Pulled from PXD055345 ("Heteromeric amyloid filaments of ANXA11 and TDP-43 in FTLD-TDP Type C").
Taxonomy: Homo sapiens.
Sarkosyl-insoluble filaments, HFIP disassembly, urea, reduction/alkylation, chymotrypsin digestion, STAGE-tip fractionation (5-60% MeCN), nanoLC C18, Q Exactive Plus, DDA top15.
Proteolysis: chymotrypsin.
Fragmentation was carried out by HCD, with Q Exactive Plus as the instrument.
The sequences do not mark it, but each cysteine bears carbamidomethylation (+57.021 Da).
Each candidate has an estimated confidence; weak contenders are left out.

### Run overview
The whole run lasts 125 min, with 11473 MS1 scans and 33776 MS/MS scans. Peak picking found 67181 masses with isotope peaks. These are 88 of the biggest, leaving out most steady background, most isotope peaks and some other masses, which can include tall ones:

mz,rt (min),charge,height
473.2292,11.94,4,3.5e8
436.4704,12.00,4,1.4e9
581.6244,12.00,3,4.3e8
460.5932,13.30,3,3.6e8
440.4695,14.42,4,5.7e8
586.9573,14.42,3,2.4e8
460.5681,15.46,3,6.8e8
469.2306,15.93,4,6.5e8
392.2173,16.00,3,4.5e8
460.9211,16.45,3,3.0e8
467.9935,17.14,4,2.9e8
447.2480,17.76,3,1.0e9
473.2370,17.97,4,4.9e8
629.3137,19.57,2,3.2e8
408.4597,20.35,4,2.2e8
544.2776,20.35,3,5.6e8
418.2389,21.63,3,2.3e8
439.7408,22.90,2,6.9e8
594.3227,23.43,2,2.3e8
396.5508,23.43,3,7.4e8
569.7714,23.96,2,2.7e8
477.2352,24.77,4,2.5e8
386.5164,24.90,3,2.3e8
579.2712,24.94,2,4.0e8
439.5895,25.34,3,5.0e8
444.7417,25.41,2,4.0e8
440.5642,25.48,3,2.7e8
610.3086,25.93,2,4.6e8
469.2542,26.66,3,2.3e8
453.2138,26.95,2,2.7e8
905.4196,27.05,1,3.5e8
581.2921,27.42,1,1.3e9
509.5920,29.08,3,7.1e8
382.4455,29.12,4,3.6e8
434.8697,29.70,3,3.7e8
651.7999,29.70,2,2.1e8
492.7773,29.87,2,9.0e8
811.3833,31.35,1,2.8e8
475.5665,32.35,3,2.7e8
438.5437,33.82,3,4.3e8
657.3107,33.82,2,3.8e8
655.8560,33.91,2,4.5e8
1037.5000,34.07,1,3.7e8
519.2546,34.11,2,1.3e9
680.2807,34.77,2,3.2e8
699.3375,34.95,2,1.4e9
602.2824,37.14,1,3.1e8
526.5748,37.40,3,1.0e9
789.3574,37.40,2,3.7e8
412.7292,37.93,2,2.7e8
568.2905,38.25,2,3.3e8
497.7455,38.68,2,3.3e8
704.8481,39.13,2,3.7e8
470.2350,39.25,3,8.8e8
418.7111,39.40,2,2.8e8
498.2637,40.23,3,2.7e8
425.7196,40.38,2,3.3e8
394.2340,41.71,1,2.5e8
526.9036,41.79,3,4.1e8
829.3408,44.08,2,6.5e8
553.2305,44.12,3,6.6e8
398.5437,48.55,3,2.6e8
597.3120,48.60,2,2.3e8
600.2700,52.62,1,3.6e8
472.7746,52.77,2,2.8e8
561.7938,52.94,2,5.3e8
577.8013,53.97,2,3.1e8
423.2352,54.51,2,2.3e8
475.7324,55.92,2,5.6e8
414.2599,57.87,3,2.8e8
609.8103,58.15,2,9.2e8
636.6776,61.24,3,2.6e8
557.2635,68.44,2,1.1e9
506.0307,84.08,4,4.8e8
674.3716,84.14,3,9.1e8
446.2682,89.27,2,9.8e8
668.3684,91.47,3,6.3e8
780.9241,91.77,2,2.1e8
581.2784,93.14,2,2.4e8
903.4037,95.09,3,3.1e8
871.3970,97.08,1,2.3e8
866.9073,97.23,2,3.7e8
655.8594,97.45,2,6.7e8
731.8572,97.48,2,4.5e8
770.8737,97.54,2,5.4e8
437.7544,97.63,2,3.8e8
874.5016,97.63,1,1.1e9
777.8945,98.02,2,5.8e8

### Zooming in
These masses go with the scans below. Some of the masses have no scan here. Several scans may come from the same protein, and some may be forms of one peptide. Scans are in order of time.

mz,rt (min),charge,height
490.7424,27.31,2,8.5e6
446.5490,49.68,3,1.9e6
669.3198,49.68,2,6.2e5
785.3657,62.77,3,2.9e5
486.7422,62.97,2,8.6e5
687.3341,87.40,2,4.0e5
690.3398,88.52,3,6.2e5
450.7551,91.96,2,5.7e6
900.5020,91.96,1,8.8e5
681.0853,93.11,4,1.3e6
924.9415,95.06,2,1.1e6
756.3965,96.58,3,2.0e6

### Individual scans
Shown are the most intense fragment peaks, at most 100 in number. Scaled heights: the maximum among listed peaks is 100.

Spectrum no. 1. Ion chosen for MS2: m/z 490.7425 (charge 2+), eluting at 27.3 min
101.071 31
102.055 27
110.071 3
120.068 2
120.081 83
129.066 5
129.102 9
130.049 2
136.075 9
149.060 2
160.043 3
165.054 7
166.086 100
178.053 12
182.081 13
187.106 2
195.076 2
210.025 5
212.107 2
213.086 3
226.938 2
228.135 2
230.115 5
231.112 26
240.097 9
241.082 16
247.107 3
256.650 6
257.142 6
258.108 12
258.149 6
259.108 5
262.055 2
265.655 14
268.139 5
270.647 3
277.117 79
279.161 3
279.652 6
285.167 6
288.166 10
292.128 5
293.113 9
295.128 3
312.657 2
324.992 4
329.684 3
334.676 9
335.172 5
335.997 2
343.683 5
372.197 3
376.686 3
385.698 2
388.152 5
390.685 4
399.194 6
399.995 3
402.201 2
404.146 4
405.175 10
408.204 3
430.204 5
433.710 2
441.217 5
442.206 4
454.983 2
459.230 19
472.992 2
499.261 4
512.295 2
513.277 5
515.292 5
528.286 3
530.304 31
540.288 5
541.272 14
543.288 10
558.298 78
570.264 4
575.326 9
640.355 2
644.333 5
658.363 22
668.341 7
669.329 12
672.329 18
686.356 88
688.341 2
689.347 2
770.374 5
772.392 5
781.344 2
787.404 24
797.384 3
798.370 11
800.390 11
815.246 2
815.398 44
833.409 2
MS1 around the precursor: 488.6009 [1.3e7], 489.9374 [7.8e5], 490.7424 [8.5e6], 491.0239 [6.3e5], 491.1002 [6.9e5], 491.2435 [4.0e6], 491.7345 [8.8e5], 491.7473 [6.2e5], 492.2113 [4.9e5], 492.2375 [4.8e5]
Sequence: QRSSVQEF
Match confidence: 0.99
Protein: Synaptobrevin homolog YKT6 (YKT6, O15498)
Matched peaks:
166.086 y1
295.128 y2
285.167 b2
372.197 b3
459.230 b4
558.298 b5
279.652 b5^2+
686.356 b6
343.683 b6^2+
815.398 b7
408.204 b7^2+
277.117 y2-H2O
405.175 y3-H2O
268.139 b2-NH3
441.217 b4-H2O
442.206 b4-NH3
540.288 b5-H2O
541.272 b5-NH3
270.647 b5-H2O^2+
668.341 b6-H2O
669.329 b6-NH3
334.676 b6-H2O^2+
335.172 b6-NH3^2+
797.384 b7-H2O
798.370 b7-NH3
399.194 b7-H2O^2+
101.071 a1
530.304 a5
658.363 a6
787.404 a7
187.106 internal SV
228.135 internal VQ
230.115 internal QE-CO
240.097 internal QE-H2O
258.108 internal QE
102.055 imm. E
120.081 imm. F

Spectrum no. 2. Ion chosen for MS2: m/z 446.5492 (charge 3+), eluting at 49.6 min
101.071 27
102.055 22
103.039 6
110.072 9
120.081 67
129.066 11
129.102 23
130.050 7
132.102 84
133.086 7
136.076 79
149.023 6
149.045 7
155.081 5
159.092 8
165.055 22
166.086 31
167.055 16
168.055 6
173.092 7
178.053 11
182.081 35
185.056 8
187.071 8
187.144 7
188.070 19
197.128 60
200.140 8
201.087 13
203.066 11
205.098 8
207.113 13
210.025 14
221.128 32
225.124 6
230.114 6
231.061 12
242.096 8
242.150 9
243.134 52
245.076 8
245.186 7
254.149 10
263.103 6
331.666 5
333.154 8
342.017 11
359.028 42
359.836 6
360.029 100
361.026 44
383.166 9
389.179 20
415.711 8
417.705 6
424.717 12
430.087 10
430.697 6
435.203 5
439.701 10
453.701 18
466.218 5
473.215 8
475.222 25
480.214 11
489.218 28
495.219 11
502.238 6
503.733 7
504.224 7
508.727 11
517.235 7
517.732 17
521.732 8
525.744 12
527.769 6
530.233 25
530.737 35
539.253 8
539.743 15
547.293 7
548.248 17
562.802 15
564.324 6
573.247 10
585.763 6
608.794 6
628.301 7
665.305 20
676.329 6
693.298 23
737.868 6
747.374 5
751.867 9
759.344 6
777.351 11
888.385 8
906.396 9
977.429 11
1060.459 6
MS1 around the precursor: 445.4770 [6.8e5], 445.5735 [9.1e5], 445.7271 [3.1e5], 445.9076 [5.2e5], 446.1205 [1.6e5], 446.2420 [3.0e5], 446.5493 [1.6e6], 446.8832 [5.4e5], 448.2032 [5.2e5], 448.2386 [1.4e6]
Sequence: DDKRFDEATQL
Match confidence: 0.99
Protein: ATP-dependent 6-phosphofructokinase, liver type (PFKL, P17858)
Matched peaks:
132.102 y1
231.061 b2
331.666 b5^2+
777.351 b6
389.179 b6^2+
906.396 b7
453.701 b7^2+
977.429 b8
489.218 b8^2+
539.743 b9^2+
242.150 y2-H2O
243.134 y2-NH3
759.344 b6-H2O
888.385 b7-H2O
480.214 b8-H2O^2+
1060.459 b9-H2O
530.737 b9-H2O^2+
203.066 a2
548.248 internal RFDE
101.071 imm. Q
102.055 imm. E
120.081 imm. F

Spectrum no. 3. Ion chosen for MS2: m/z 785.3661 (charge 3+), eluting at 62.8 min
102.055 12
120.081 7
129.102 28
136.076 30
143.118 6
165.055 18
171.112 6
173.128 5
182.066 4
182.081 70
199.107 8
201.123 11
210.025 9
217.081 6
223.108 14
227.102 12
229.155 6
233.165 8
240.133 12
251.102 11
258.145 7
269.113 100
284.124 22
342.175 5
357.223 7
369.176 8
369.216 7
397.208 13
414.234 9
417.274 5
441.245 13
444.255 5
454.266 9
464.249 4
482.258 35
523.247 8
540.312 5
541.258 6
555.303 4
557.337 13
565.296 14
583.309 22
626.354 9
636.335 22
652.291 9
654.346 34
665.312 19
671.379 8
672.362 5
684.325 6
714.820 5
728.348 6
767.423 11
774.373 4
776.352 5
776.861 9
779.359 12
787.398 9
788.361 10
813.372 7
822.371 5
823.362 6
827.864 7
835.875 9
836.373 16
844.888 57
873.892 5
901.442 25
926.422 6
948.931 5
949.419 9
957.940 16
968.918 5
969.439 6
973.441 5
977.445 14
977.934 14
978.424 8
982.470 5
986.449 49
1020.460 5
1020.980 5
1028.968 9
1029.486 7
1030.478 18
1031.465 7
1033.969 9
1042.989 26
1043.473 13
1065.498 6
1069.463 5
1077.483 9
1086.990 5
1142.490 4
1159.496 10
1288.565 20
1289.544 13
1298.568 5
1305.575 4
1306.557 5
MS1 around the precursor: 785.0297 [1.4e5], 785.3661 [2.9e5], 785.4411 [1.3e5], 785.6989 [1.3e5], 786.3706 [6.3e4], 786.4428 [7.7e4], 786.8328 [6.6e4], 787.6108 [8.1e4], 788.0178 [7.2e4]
Sequence: SRISLNDDEEEKGTNPEGLSY isolated at M+1
Match confidence: 0.99
Protein: Adhesion G protein-coupled receptor B3 (ADGRB3, O60242)
Matched peaks:
182.081 y1
269.113 y2
665.312 y6
779.359 y7
357.223 b3
444.255 b4
557.337 b5
671.379 b6
901.442 b8
1030.478 b9
1288.565 b11
844.888 b15^2+
957.940 b17^2+
986.449 b18^2+
1042.989 b19^2+
251.102 y2-H2O
540.312 b5-NH3
1142.490 b10-NH3
835.875 b15-H2O^2+
836.373 b15-NH3^2+
948.931 b17-H2O^2+
949.419 b17-NH3^2+
977.445 b18-H2O^2+
977.934 b18-NH3^2+
143.118 internal GL-CO
171.112 internal GL
173.128 internal IS-CO
199.107 internal PE-CO
201.123 internal IS
227.102 internal PE
240.133 internal EK-H2O
258.145 internal EK
284.124 internal PEG
397.208 internal PEGL
102.055 imm. E
136.076 imm. Y

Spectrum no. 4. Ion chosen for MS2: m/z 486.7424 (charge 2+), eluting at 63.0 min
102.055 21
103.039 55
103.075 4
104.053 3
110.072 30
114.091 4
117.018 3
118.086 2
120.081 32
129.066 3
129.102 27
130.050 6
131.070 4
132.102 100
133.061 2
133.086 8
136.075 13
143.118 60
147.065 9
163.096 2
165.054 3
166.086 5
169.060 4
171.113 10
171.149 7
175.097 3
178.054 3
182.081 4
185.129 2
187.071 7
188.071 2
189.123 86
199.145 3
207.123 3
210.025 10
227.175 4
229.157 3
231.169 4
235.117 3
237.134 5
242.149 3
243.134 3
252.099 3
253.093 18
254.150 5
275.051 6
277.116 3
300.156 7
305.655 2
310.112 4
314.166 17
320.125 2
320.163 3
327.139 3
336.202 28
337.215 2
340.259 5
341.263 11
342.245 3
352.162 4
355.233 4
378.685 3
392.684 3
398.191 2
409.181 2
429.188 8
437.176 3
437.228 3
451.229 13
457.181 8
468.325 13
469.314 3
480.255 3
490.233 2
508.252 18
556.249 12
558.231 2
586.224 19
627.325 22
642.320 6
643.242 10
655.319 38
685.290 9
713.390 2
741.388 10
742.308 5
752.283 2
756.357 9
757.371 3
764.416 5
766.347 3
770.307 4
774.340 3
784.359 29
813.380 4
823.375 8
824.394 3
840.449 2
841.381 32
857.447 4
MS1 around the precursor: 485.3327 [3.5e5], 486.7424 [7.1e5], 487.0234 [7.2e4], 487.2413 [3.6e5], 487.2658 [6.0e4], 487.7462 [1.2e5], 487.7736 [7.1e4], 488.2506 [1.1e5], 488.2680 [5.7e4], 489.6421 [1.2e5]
Sequence: VVHDGFEGL
Match confidence: 0.99
Protein: ATP-dependent 6-phosphofructokinase, liver type (PFKL, P17858) (or a close relative)
Matched peaks:
132.102 y1
189.123 y2
774.340 y7
199.145 b2
336.202 b3
451.229 b4
508.252 b5
655.319 b6
784.359 b7
392.684 b7^2+
841.381 b8
114.091 y1-H2O
171.113 y2-H2O
300.156 y3-H2O
766.347 b7-H2O
823.375 b8-H2O
171.149 a2
480.255 a5
627.325 a6
169.060 internal EG-H2O
187.071 internal EG
237.134 internal VH
253.093 internal HD
277.116 internal FE
310.112 internal HDG
320.125 internal DGF
352.162 internal VHD
409.181 internal VHDG
457.181 internal HDGF
102.055 imm. E
110.072 imm. H
120.081 imm. F

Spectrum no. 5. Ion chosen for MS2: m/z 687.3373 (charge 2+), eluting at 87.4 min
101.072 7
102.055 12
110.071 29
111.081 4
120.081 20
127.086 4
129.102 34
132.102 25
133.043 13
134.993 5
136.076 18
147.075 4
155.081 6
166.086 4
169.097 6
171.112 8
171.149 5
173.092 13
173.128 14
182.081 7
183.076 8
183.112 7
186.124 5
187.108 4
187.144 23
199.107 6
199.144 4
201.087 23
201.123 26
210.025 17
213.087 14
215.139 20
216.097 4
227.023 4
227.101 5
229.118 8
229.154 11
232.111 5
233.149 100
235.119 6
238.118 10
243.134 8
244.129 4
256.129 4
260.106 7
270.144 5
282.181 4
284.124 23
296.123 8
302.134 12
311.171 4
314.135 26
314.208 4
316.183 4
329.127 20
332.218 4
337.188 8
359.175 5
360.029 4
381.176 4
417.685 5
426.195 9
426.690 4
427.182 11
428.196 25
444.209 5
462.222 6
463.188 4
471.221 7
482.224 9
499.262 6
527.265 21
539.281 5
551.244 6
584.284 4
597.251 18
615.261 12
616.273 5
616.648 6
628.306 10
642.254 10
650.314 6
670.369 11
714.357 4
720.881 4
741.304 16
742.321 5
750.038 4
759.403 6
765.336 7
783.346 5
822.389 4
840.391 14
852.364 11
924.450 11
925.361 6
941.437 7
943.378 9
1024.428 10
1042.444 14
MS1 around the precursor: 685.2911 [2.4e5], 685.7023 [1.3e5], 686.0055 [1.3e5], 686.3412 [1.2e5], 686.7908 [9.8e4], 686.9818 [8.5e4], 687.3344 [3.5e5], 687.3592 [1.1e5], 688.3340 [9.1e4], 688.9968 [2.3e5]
Sequence: EATPDTPACVVTL
Match confidence: 0.99
Protein: ATP-dependent 6-phosphofructokinase, liver type (PFKL, P17858)
Matched peaks:
132.102 y1
233.149 y2
332.218 y3
759.403 y7
201.087 b2
302.134 b3
615.261 b6
783.346 b8
943.378 b9
1042.444 b10
215.139 y2-H2O
314.208 y3-H2O
183.076 b2-H2O
284.124 b3-H2O
381.176 b4-H2O
597.251 b6-H2O
765.336 b8-H2O
925.361 b9-H2O
1024.428 b10-H2O
102.055 a1
173.092 a2
270.144 internal ATP
296.123 internal TPD-H2O
314.135 internal TPD
329.127 internal PAC
359.175 internal CVV
428.196 internal PACV
482.224 internal PDTPA
527.265 internal PACVV
628.306 internal PACVVT
642.254 internal PDTPAC
133.043 imm. C(cam)

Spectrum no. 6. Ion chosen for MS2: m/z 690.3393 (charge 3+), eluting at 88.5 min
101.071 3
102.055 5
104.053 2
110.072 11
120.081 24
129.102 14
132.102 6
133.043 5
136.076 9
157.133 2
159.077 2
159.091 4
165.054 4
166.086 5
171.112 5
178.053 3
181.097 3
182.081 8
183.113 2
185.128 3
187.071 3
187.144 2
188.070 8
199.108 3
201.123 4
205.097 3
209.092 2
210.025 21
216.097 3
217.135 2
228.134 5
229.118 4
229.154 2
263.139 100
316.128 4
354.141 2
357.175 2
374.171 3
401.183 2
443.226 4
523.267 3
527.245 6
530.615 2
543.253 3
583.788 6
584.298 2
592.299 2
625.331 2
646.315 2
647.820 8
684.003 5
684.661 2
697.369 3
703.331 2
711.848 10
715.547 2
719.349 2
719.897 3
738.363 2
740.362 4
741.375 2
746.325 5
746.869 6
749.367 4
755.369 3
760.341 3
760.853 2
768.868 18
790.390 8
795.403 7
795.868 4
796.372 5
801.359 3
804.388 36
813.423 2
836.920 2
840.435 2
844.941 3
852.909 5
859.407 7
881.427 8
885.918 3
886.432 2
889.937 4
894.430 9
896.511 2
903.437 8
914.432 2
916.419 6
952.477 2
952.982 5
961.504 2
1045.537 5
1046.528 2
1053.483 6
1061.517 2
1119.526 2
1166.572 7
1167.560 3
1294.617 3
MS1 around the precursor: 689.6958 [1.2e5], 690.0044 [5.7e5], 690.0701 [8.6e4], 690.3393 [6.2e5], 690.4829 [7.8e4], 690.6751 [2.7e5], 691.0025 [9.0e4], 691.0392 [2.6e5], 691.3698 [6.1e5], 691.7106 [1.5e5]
Sequence: DCRTNVLGHLQQGGAPTPF isolated at M+1
Match confidence: 0.99
Protein: ATP-dependent 6-phosphofructokinase, liver type (PFKL, P17858)
Matched peaks:
166.086 y1
263.139 y2
646.315 y7
746.325 b6
859.407 b7
916.419 b8
1053.483 b9
527.245 b9^2+
1166.572 b10
583.788 b10^2+
1294.617 b11
647.820 b11^2+
711.848 b12^2+
740.362 b13^2+
768.868 b14^2+
804.388 b15^2+
852.909 b16^2+
903.437 b17^2+
443.226 y4-H2O
703.331 b12-NH3^2+
795.868 b15-NH3^2+
894.430 b17-H2O^2+
684.003 parent-H2O^3+
171.112 internal LG
181.097 internal PT-H2O
199.108 internal PT
216.097 internal TN
101.071 imm. Q
110.072 imm. H
120.081 imm. F
133.043 imm. C(cam)
796.372 b15-NH3^2+ 13C

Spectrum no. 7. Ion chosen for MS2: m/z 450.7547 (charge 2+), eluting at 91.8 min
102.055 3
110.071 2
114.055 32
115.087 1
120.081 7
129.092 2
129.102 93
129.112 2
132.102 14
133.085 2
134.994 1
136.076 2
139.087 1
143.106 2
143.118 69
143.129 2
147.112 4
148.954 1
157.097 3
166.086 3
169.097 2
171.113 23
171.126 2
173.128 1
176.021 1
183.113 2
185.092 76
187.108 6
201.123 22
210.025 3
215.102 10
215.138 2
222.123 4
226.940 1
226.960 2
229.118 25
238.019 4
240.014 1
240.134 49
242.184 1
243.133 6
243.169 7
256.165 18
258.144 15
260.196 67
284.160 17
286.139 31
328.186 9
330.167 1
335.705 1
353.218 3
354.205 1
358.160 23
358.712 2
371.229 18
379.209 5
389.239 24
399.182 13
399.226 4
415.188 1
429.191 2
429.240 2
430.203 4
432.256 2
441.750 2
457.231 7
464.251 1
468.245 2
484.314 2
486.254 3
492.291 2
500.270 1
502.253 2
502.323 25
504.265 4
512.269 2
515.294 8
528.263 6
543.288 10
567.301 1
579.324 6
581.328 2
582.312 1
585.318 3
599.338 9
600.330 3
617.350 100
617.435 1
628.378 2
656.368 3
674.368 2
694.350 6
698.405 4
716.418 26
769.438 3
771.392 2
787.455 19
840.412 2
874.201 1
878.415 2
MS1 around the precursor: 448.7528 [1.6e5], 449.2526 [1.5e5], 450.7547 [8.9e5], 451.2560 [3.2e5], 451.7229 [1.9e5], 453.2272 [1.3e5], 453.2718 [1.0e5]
Sequence: (ac)-AAVDLEKL
Match confidence: 0.99
Protein: ATP-dependent 6-phosphofructokinase, liver type (PFKL, P17858)
Matched peaks:
132.102 y1
260.196 y2
389.239 y3
502.323 y4
617.350 y5
716.418 y6
358.712 y6^2+
787.455 y7
114.055 b1
185.092 b2
284.160 b3
512.269 b5
242.184 y2-H2O
243.169 y2-NH3
371.229 y3-H2O
484.314 y4-H2O
599.338 y5-H2O
698.405 y6-H2O
769.438 y7-H2O
157.097 a2
256.165 a3
441.750 parent-H2O^2+
143.118 internal AV-CO
171.113 internal AV
187.108 internal VD-CO
201.123 internal DL-CO
215.102 internal VD
215.138 internal LE-CO
229.118 internal DL
240.134 internal EK-H2O
243.133 internal LE
258.144 internal EK
286.139 internal AVD
328.186 internal VDL
358.160 internal DLE
399.226 internal AVDL
457.231 internal VDLE
486.254 internal DLEK
102.055 imm. E

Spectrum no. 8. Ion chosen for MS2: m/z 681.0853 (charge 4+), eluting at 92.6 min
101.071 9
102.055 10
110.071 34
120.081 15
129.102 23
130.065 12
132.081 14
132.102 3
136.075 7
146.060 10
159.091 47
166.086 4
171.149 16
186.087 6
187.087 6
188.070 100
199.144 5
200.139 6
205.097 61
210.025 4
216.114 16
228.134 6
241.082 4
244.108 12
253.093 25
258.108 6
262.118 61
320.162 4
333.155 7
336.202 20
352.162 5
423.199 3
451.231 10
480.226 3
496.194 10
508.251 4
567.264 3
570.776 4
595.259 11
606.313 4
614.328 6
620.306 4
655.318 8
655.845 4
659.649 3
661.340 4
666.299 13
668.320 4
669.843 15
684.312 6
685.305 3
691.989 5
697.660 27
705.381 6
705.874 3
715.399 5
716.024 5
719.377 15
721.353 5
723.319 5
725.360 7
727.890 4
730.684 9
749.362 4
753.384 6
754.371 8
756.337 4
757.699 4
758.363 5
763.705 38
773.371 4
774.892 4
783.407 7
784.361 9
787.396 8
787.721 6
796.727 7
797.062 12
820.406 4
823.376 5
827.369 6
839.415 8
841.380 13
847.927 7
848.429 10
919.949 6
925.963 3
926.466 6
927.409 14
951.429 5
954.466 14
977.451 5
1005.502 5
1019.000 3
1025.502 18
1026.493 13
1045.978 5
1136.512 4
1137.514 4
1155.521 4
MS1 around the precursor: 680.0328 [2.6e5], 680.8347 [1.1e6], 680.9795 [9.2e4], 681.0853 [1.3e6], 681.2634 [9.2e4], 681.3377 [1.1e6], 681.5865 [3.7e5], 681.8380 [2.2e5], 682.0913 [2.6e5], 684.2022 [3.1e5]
Sequence: VVHDGFEGLAKGQVQEVGWHDVAGW isolated at M+1
Match confidence: 0.99
Protein: ATP-dependent 6-phosphofructokinase, liver type (PFKL, P17858)
Matched peaks:
205.097 y1
262.118 y2
333.155 y3
684.312 y6
927.409 y8
1155.521 y10
199.144 b2
336.202 b3
451.231 b4
508.251 b5
655.318 b6
784.361 b7
841.380 b8
954.466 b9
1025.502 b10
669.843 b13^2+
719.377 b14^2+
783.407 b15^2+
847.927 b16^2+
925.963 b18^2+
725.360 b20^3+
763.705 b21^3+
796.727 b22^3+
820.406 b23^3+
839.415 b24^3+
187.087 y1-H2O
244.108 y2-H2O
666.299 y6-H2O
1137.514 y10-H2O
823.376 b8-H2O
774.892 b15-NH3^2+
171.149 a2
926.466 a9
186.087 internal GQ
200.139 internal AK
228.134 internal QV
253.093 internal HD
258.108 internal QE
352.162 internal VHD
423.199 internal HDVA
496.194 internal GWHD
101.071 imm. Q
102.055 imm. E
110.071 imm. H
120.081 imm. F
159.091 imm. W
797.062 b22^3+ 13C
848.429 b16^2+ 13C

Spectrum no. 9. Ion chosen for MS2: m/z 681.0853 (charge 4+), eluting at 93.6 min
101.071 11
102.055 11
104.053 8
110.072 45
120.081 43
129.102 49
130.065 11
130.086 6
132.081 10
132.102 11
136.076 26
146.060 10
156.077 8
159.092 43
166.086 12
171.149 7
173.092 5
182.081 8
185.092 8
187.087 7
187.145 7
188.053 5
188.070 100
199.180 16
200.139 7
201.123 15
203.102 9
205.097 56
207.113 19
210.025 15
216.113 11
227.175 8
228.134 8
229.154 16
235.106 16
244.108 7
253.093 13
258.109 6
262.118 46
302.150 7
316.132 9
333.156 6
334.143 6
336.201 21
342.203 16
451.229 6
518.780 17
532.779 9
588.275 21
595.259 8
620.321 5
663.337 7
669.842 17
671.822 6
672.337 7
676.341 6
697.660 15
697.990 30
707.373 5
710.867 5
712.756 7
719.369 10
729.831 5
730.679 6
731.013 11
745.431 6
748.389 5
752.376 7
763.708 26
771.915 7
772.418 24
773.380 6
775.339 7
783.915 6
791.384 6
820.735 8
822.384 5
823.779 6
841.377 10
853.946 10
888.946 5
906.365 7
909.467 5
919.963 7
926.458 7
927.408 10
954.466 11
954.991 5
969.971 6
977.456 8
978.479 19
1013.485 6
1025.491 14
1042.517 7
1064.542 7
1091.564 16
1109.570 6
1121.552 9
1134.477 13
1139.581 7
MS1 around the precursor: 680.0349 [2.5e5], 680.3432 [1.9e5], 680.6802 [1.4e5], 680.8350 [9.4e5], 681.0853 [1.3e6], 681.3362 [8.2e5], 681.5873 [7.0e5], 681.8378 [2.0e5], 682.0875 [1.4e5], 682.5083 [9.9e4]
Sequence: VVHDGFEGLAKGQVQEVGWHDVAGW isolated at M+1
Match confidence: 0.95
Protein: ATP-dependent 6-phosphofructokinase, liver type (PFKL, P17858)
Matched peaks:
205.097 y1
262.118 y2
333.156 y3
927.408 y8
336.201 b3
451.229 b4
841.377 b8
954.466 b9
1025.491 b10
669.842 b13^2+
719.369 b14^2+
763.708 b21^3+
187.087 y1-H2O
244.108 y2-H2O
710.867 b14-NH3^2+
888.946 b17-NH3^2+
171.149 a2
676.341 parent-H2O^4+
228.134 internal VAG
101.071 imm. Q
102.055 imm. E
110.072 imm. H
120.081 imm. F
159.092 imm. W

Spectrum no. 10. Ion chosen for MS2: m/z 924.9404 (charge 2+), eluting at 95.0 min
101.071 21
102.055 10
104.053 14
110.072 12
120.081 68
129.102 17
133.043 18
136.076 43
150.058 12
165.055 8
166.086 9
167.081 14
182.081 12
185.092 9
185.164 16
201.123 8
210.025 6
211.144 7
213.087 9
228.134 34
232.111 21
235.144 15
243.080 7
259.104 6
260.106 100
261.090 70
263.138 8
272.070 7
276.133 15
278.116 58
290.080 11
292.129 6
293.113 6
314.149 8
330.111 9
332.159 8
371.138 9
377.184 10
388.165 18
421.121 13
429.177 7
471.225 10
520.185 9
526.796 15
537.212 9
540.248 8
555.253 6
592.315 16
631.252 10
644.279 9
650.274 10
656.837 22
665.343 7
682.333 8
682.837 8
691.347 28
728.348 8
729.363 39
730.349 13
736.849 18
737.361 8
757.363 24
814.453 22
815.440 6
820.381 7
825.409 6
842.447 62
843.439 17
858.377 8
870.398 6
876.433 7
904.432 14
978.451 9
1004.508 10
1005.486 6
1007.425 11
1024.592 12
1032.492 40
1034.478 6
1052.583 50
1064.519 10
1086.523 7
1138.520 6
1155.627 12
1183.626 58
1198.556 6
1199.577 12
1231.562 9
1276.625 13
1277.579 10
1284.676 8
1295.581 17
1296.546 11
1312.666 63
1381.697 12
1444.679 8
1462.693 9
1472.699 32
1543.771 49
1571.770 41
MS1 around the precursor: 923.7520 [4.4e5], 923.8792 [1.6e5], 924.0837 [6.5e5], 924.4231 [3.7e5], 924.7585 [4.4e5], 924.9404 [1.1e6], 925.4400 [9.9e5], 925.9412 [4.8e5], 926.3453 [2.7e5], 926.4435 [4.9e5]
Sequence: SGNQSVRLPLMECVQM
Match confidence: 0.99
Protein: ATP-dependent 6-phosphofructokinase, liver type (PFKL, P17858)
Matched peaks:
150.058 y1
278.116 y2
377.184 y3
537.212 y4
1007.425 y8
1276.625 y10
259.104 b3
729.363 b7
842.447 b8
1052.583 b10
526.796 b10^2+
1183.626 b11
592.315 b11^2+
1312.666 b12
656.837 b12^2+
1472.699 b13
736.849 b13^2+
1571.770 b14
260.106 y2-H2O
261.090 y2-NH3
520.185 y4-NH3
555.253 b6-H2O
825.409 b8-NH3
728.348 b13-NH3^2+
814.453 a8
1024.592 a10
1155.627 a11
1284.676 a12
1543.771 a14
388.165 internal CVQ
421.121 internal MEC
471.225 internal PLME
101.071 imm. Q
102.055 imm. E
104.053 imm. M
133.043 imm. C(cam)

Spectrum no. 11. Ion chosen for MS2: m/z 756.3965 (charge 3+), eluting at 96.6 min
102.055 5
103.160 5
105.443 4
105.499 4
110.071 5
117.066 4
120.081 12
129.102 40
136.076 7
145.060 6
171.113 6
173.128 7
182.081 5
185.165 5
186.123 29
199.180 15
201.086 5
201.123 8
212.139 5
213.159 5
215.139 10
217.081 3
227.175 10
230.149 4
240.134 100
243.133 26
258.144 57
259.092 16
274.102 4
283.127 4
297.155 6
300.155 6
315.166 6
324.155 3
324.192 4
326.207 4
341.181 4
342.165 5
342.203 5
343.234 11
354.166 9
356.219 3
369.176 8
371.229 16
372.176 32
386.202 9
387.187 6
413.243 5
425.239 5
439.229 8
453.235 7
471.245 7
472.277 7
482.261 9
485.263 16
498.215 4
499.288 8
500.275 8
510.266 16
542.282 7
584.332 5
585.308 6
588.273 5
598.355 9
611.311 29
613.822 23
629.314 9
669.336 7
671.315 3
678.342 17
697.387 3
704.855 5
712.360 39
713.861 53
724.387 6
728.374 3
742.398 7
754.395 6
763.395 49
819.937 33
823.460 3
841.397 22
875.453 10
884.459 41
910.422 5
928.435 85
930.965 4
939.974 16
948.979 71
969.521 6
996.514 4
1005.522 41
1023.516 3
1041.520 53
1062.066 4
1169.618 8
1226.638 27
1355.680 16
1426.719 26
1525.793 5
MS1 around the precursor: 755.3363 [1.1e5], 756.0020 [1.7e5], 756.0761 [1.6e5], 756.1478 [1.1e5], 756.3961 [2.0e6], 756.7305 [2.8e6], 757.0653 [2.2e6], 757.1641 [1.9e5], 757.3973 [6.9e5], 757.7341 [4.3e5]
Sequence: GSLLEELVAEGKISETTARTY
Match confidence: 0.99
Protein: ATP-dependent 6-phosphofructokinase, liver type (PFKL, P17858)
Matched peaks:
182.081 y1
283.127 y2
439.229 y3
510.266 y4
611.311 y5
712.360 y6
841.397 y7
928.435 y8
1041.520 y9
1169.618 y10
585.308 y10^2+
1226.638 y11
613.822 y11^2+
1355.680 y12
678.342 y12^2+
1426.719 y13
713.861 y13^2+
1525.793 y14
763.395 y14^2+
819.937 y15^2+
884.459 y16^2+
948.979 y17^2+
1005.522 y18^2+
1062.066 y19^2+
145.060 b2
258.144 b3
371.229 b4
500.275 b5
629.314 b6
742.398 b7
297.155 y5-H2O^2+
910.422 y8-H2O
669.336 y12-H2O^2+
704.855 y13-H2O^2+
754.395 y14-H2O^2+
875.453 y16-H2O^2+
939.974 y17-H2O^2+
996.514 y18-H2O^2+
240.134 b3-H2O
482.261 b5-H2O
724.387 b7-H2O
823.460 b8-H2O
117.066 a2
230.149 a3
343.234 a4
472.277 a5
171.113 internal VA
173.128 internal SL-CO
185.165 internal LV-CO
186.123 internal GK
199.180 internal LL-CO
201.086 internal AE
201.123 internal SL
213.159 internal LV
215.139 internal LE-CO
217.081 internal SE
227.175 internal LL
243.133 internal LE
259.092 internal EE
300.155 internal VAE
315.166 internal EGK
324.192 internal ELV-H2O
342.203 internal ELV
354.166 internal LEE-H2O
356.219 internal LLE
372.176 internal LEE
386.202 internal AEGK
471.245 internal EELV
485.263 internal LLEE
102.055 imm. E
136.076 imm. Y

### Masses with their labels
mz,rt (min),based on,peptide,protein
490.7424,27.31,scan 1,QRSSVQEF,YKT6
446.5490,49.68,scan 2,DDKRFDEATQL,PFKL
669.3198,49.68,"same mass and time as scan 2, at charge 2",DDKRFDEATQL,PFKL
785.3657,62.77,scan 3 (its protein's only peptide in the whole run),SRISLNDDEEEKGTNPEGLSY isolated at M+1,ADGRB3 (rests on one peptide)
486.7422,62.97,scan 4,VVHDGFEGL,PFKL (or a close relative)
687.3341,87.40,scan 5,EATPDTPACVVTL,PFKL
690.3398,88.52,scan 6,DCRTNVLGHLQQGGAPTPF isolated at M+1,PFKL
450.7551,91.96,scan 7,(ac)-AAVDLEKL,PFKL
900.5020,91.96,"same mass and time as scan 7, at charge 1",(ac)-AAVDLEKL,PFKL
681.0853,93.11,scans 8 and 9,VVHDGFEGLAKGQVQEVGWHDVAGW isolated at M+1,PFKL
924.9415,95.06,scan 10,SGNQSVRLPLMECVQM,PFKL
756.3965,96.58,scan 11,GSLLEELVAEGKISETTARTY,PFKL

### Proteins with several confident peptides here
- Scans 2, 4, 5, 6, 7, 8, 9, 10 and 11: 8 peptides of ATP-dependent 6-phosphofructokinase, liver type (PFKL, P17858). These scans cover residues 2-9, 133-153, 326-354, 363-373, 434-458 and 652-670 of its 780 residues. 1 of the peptides could also come from a close relative.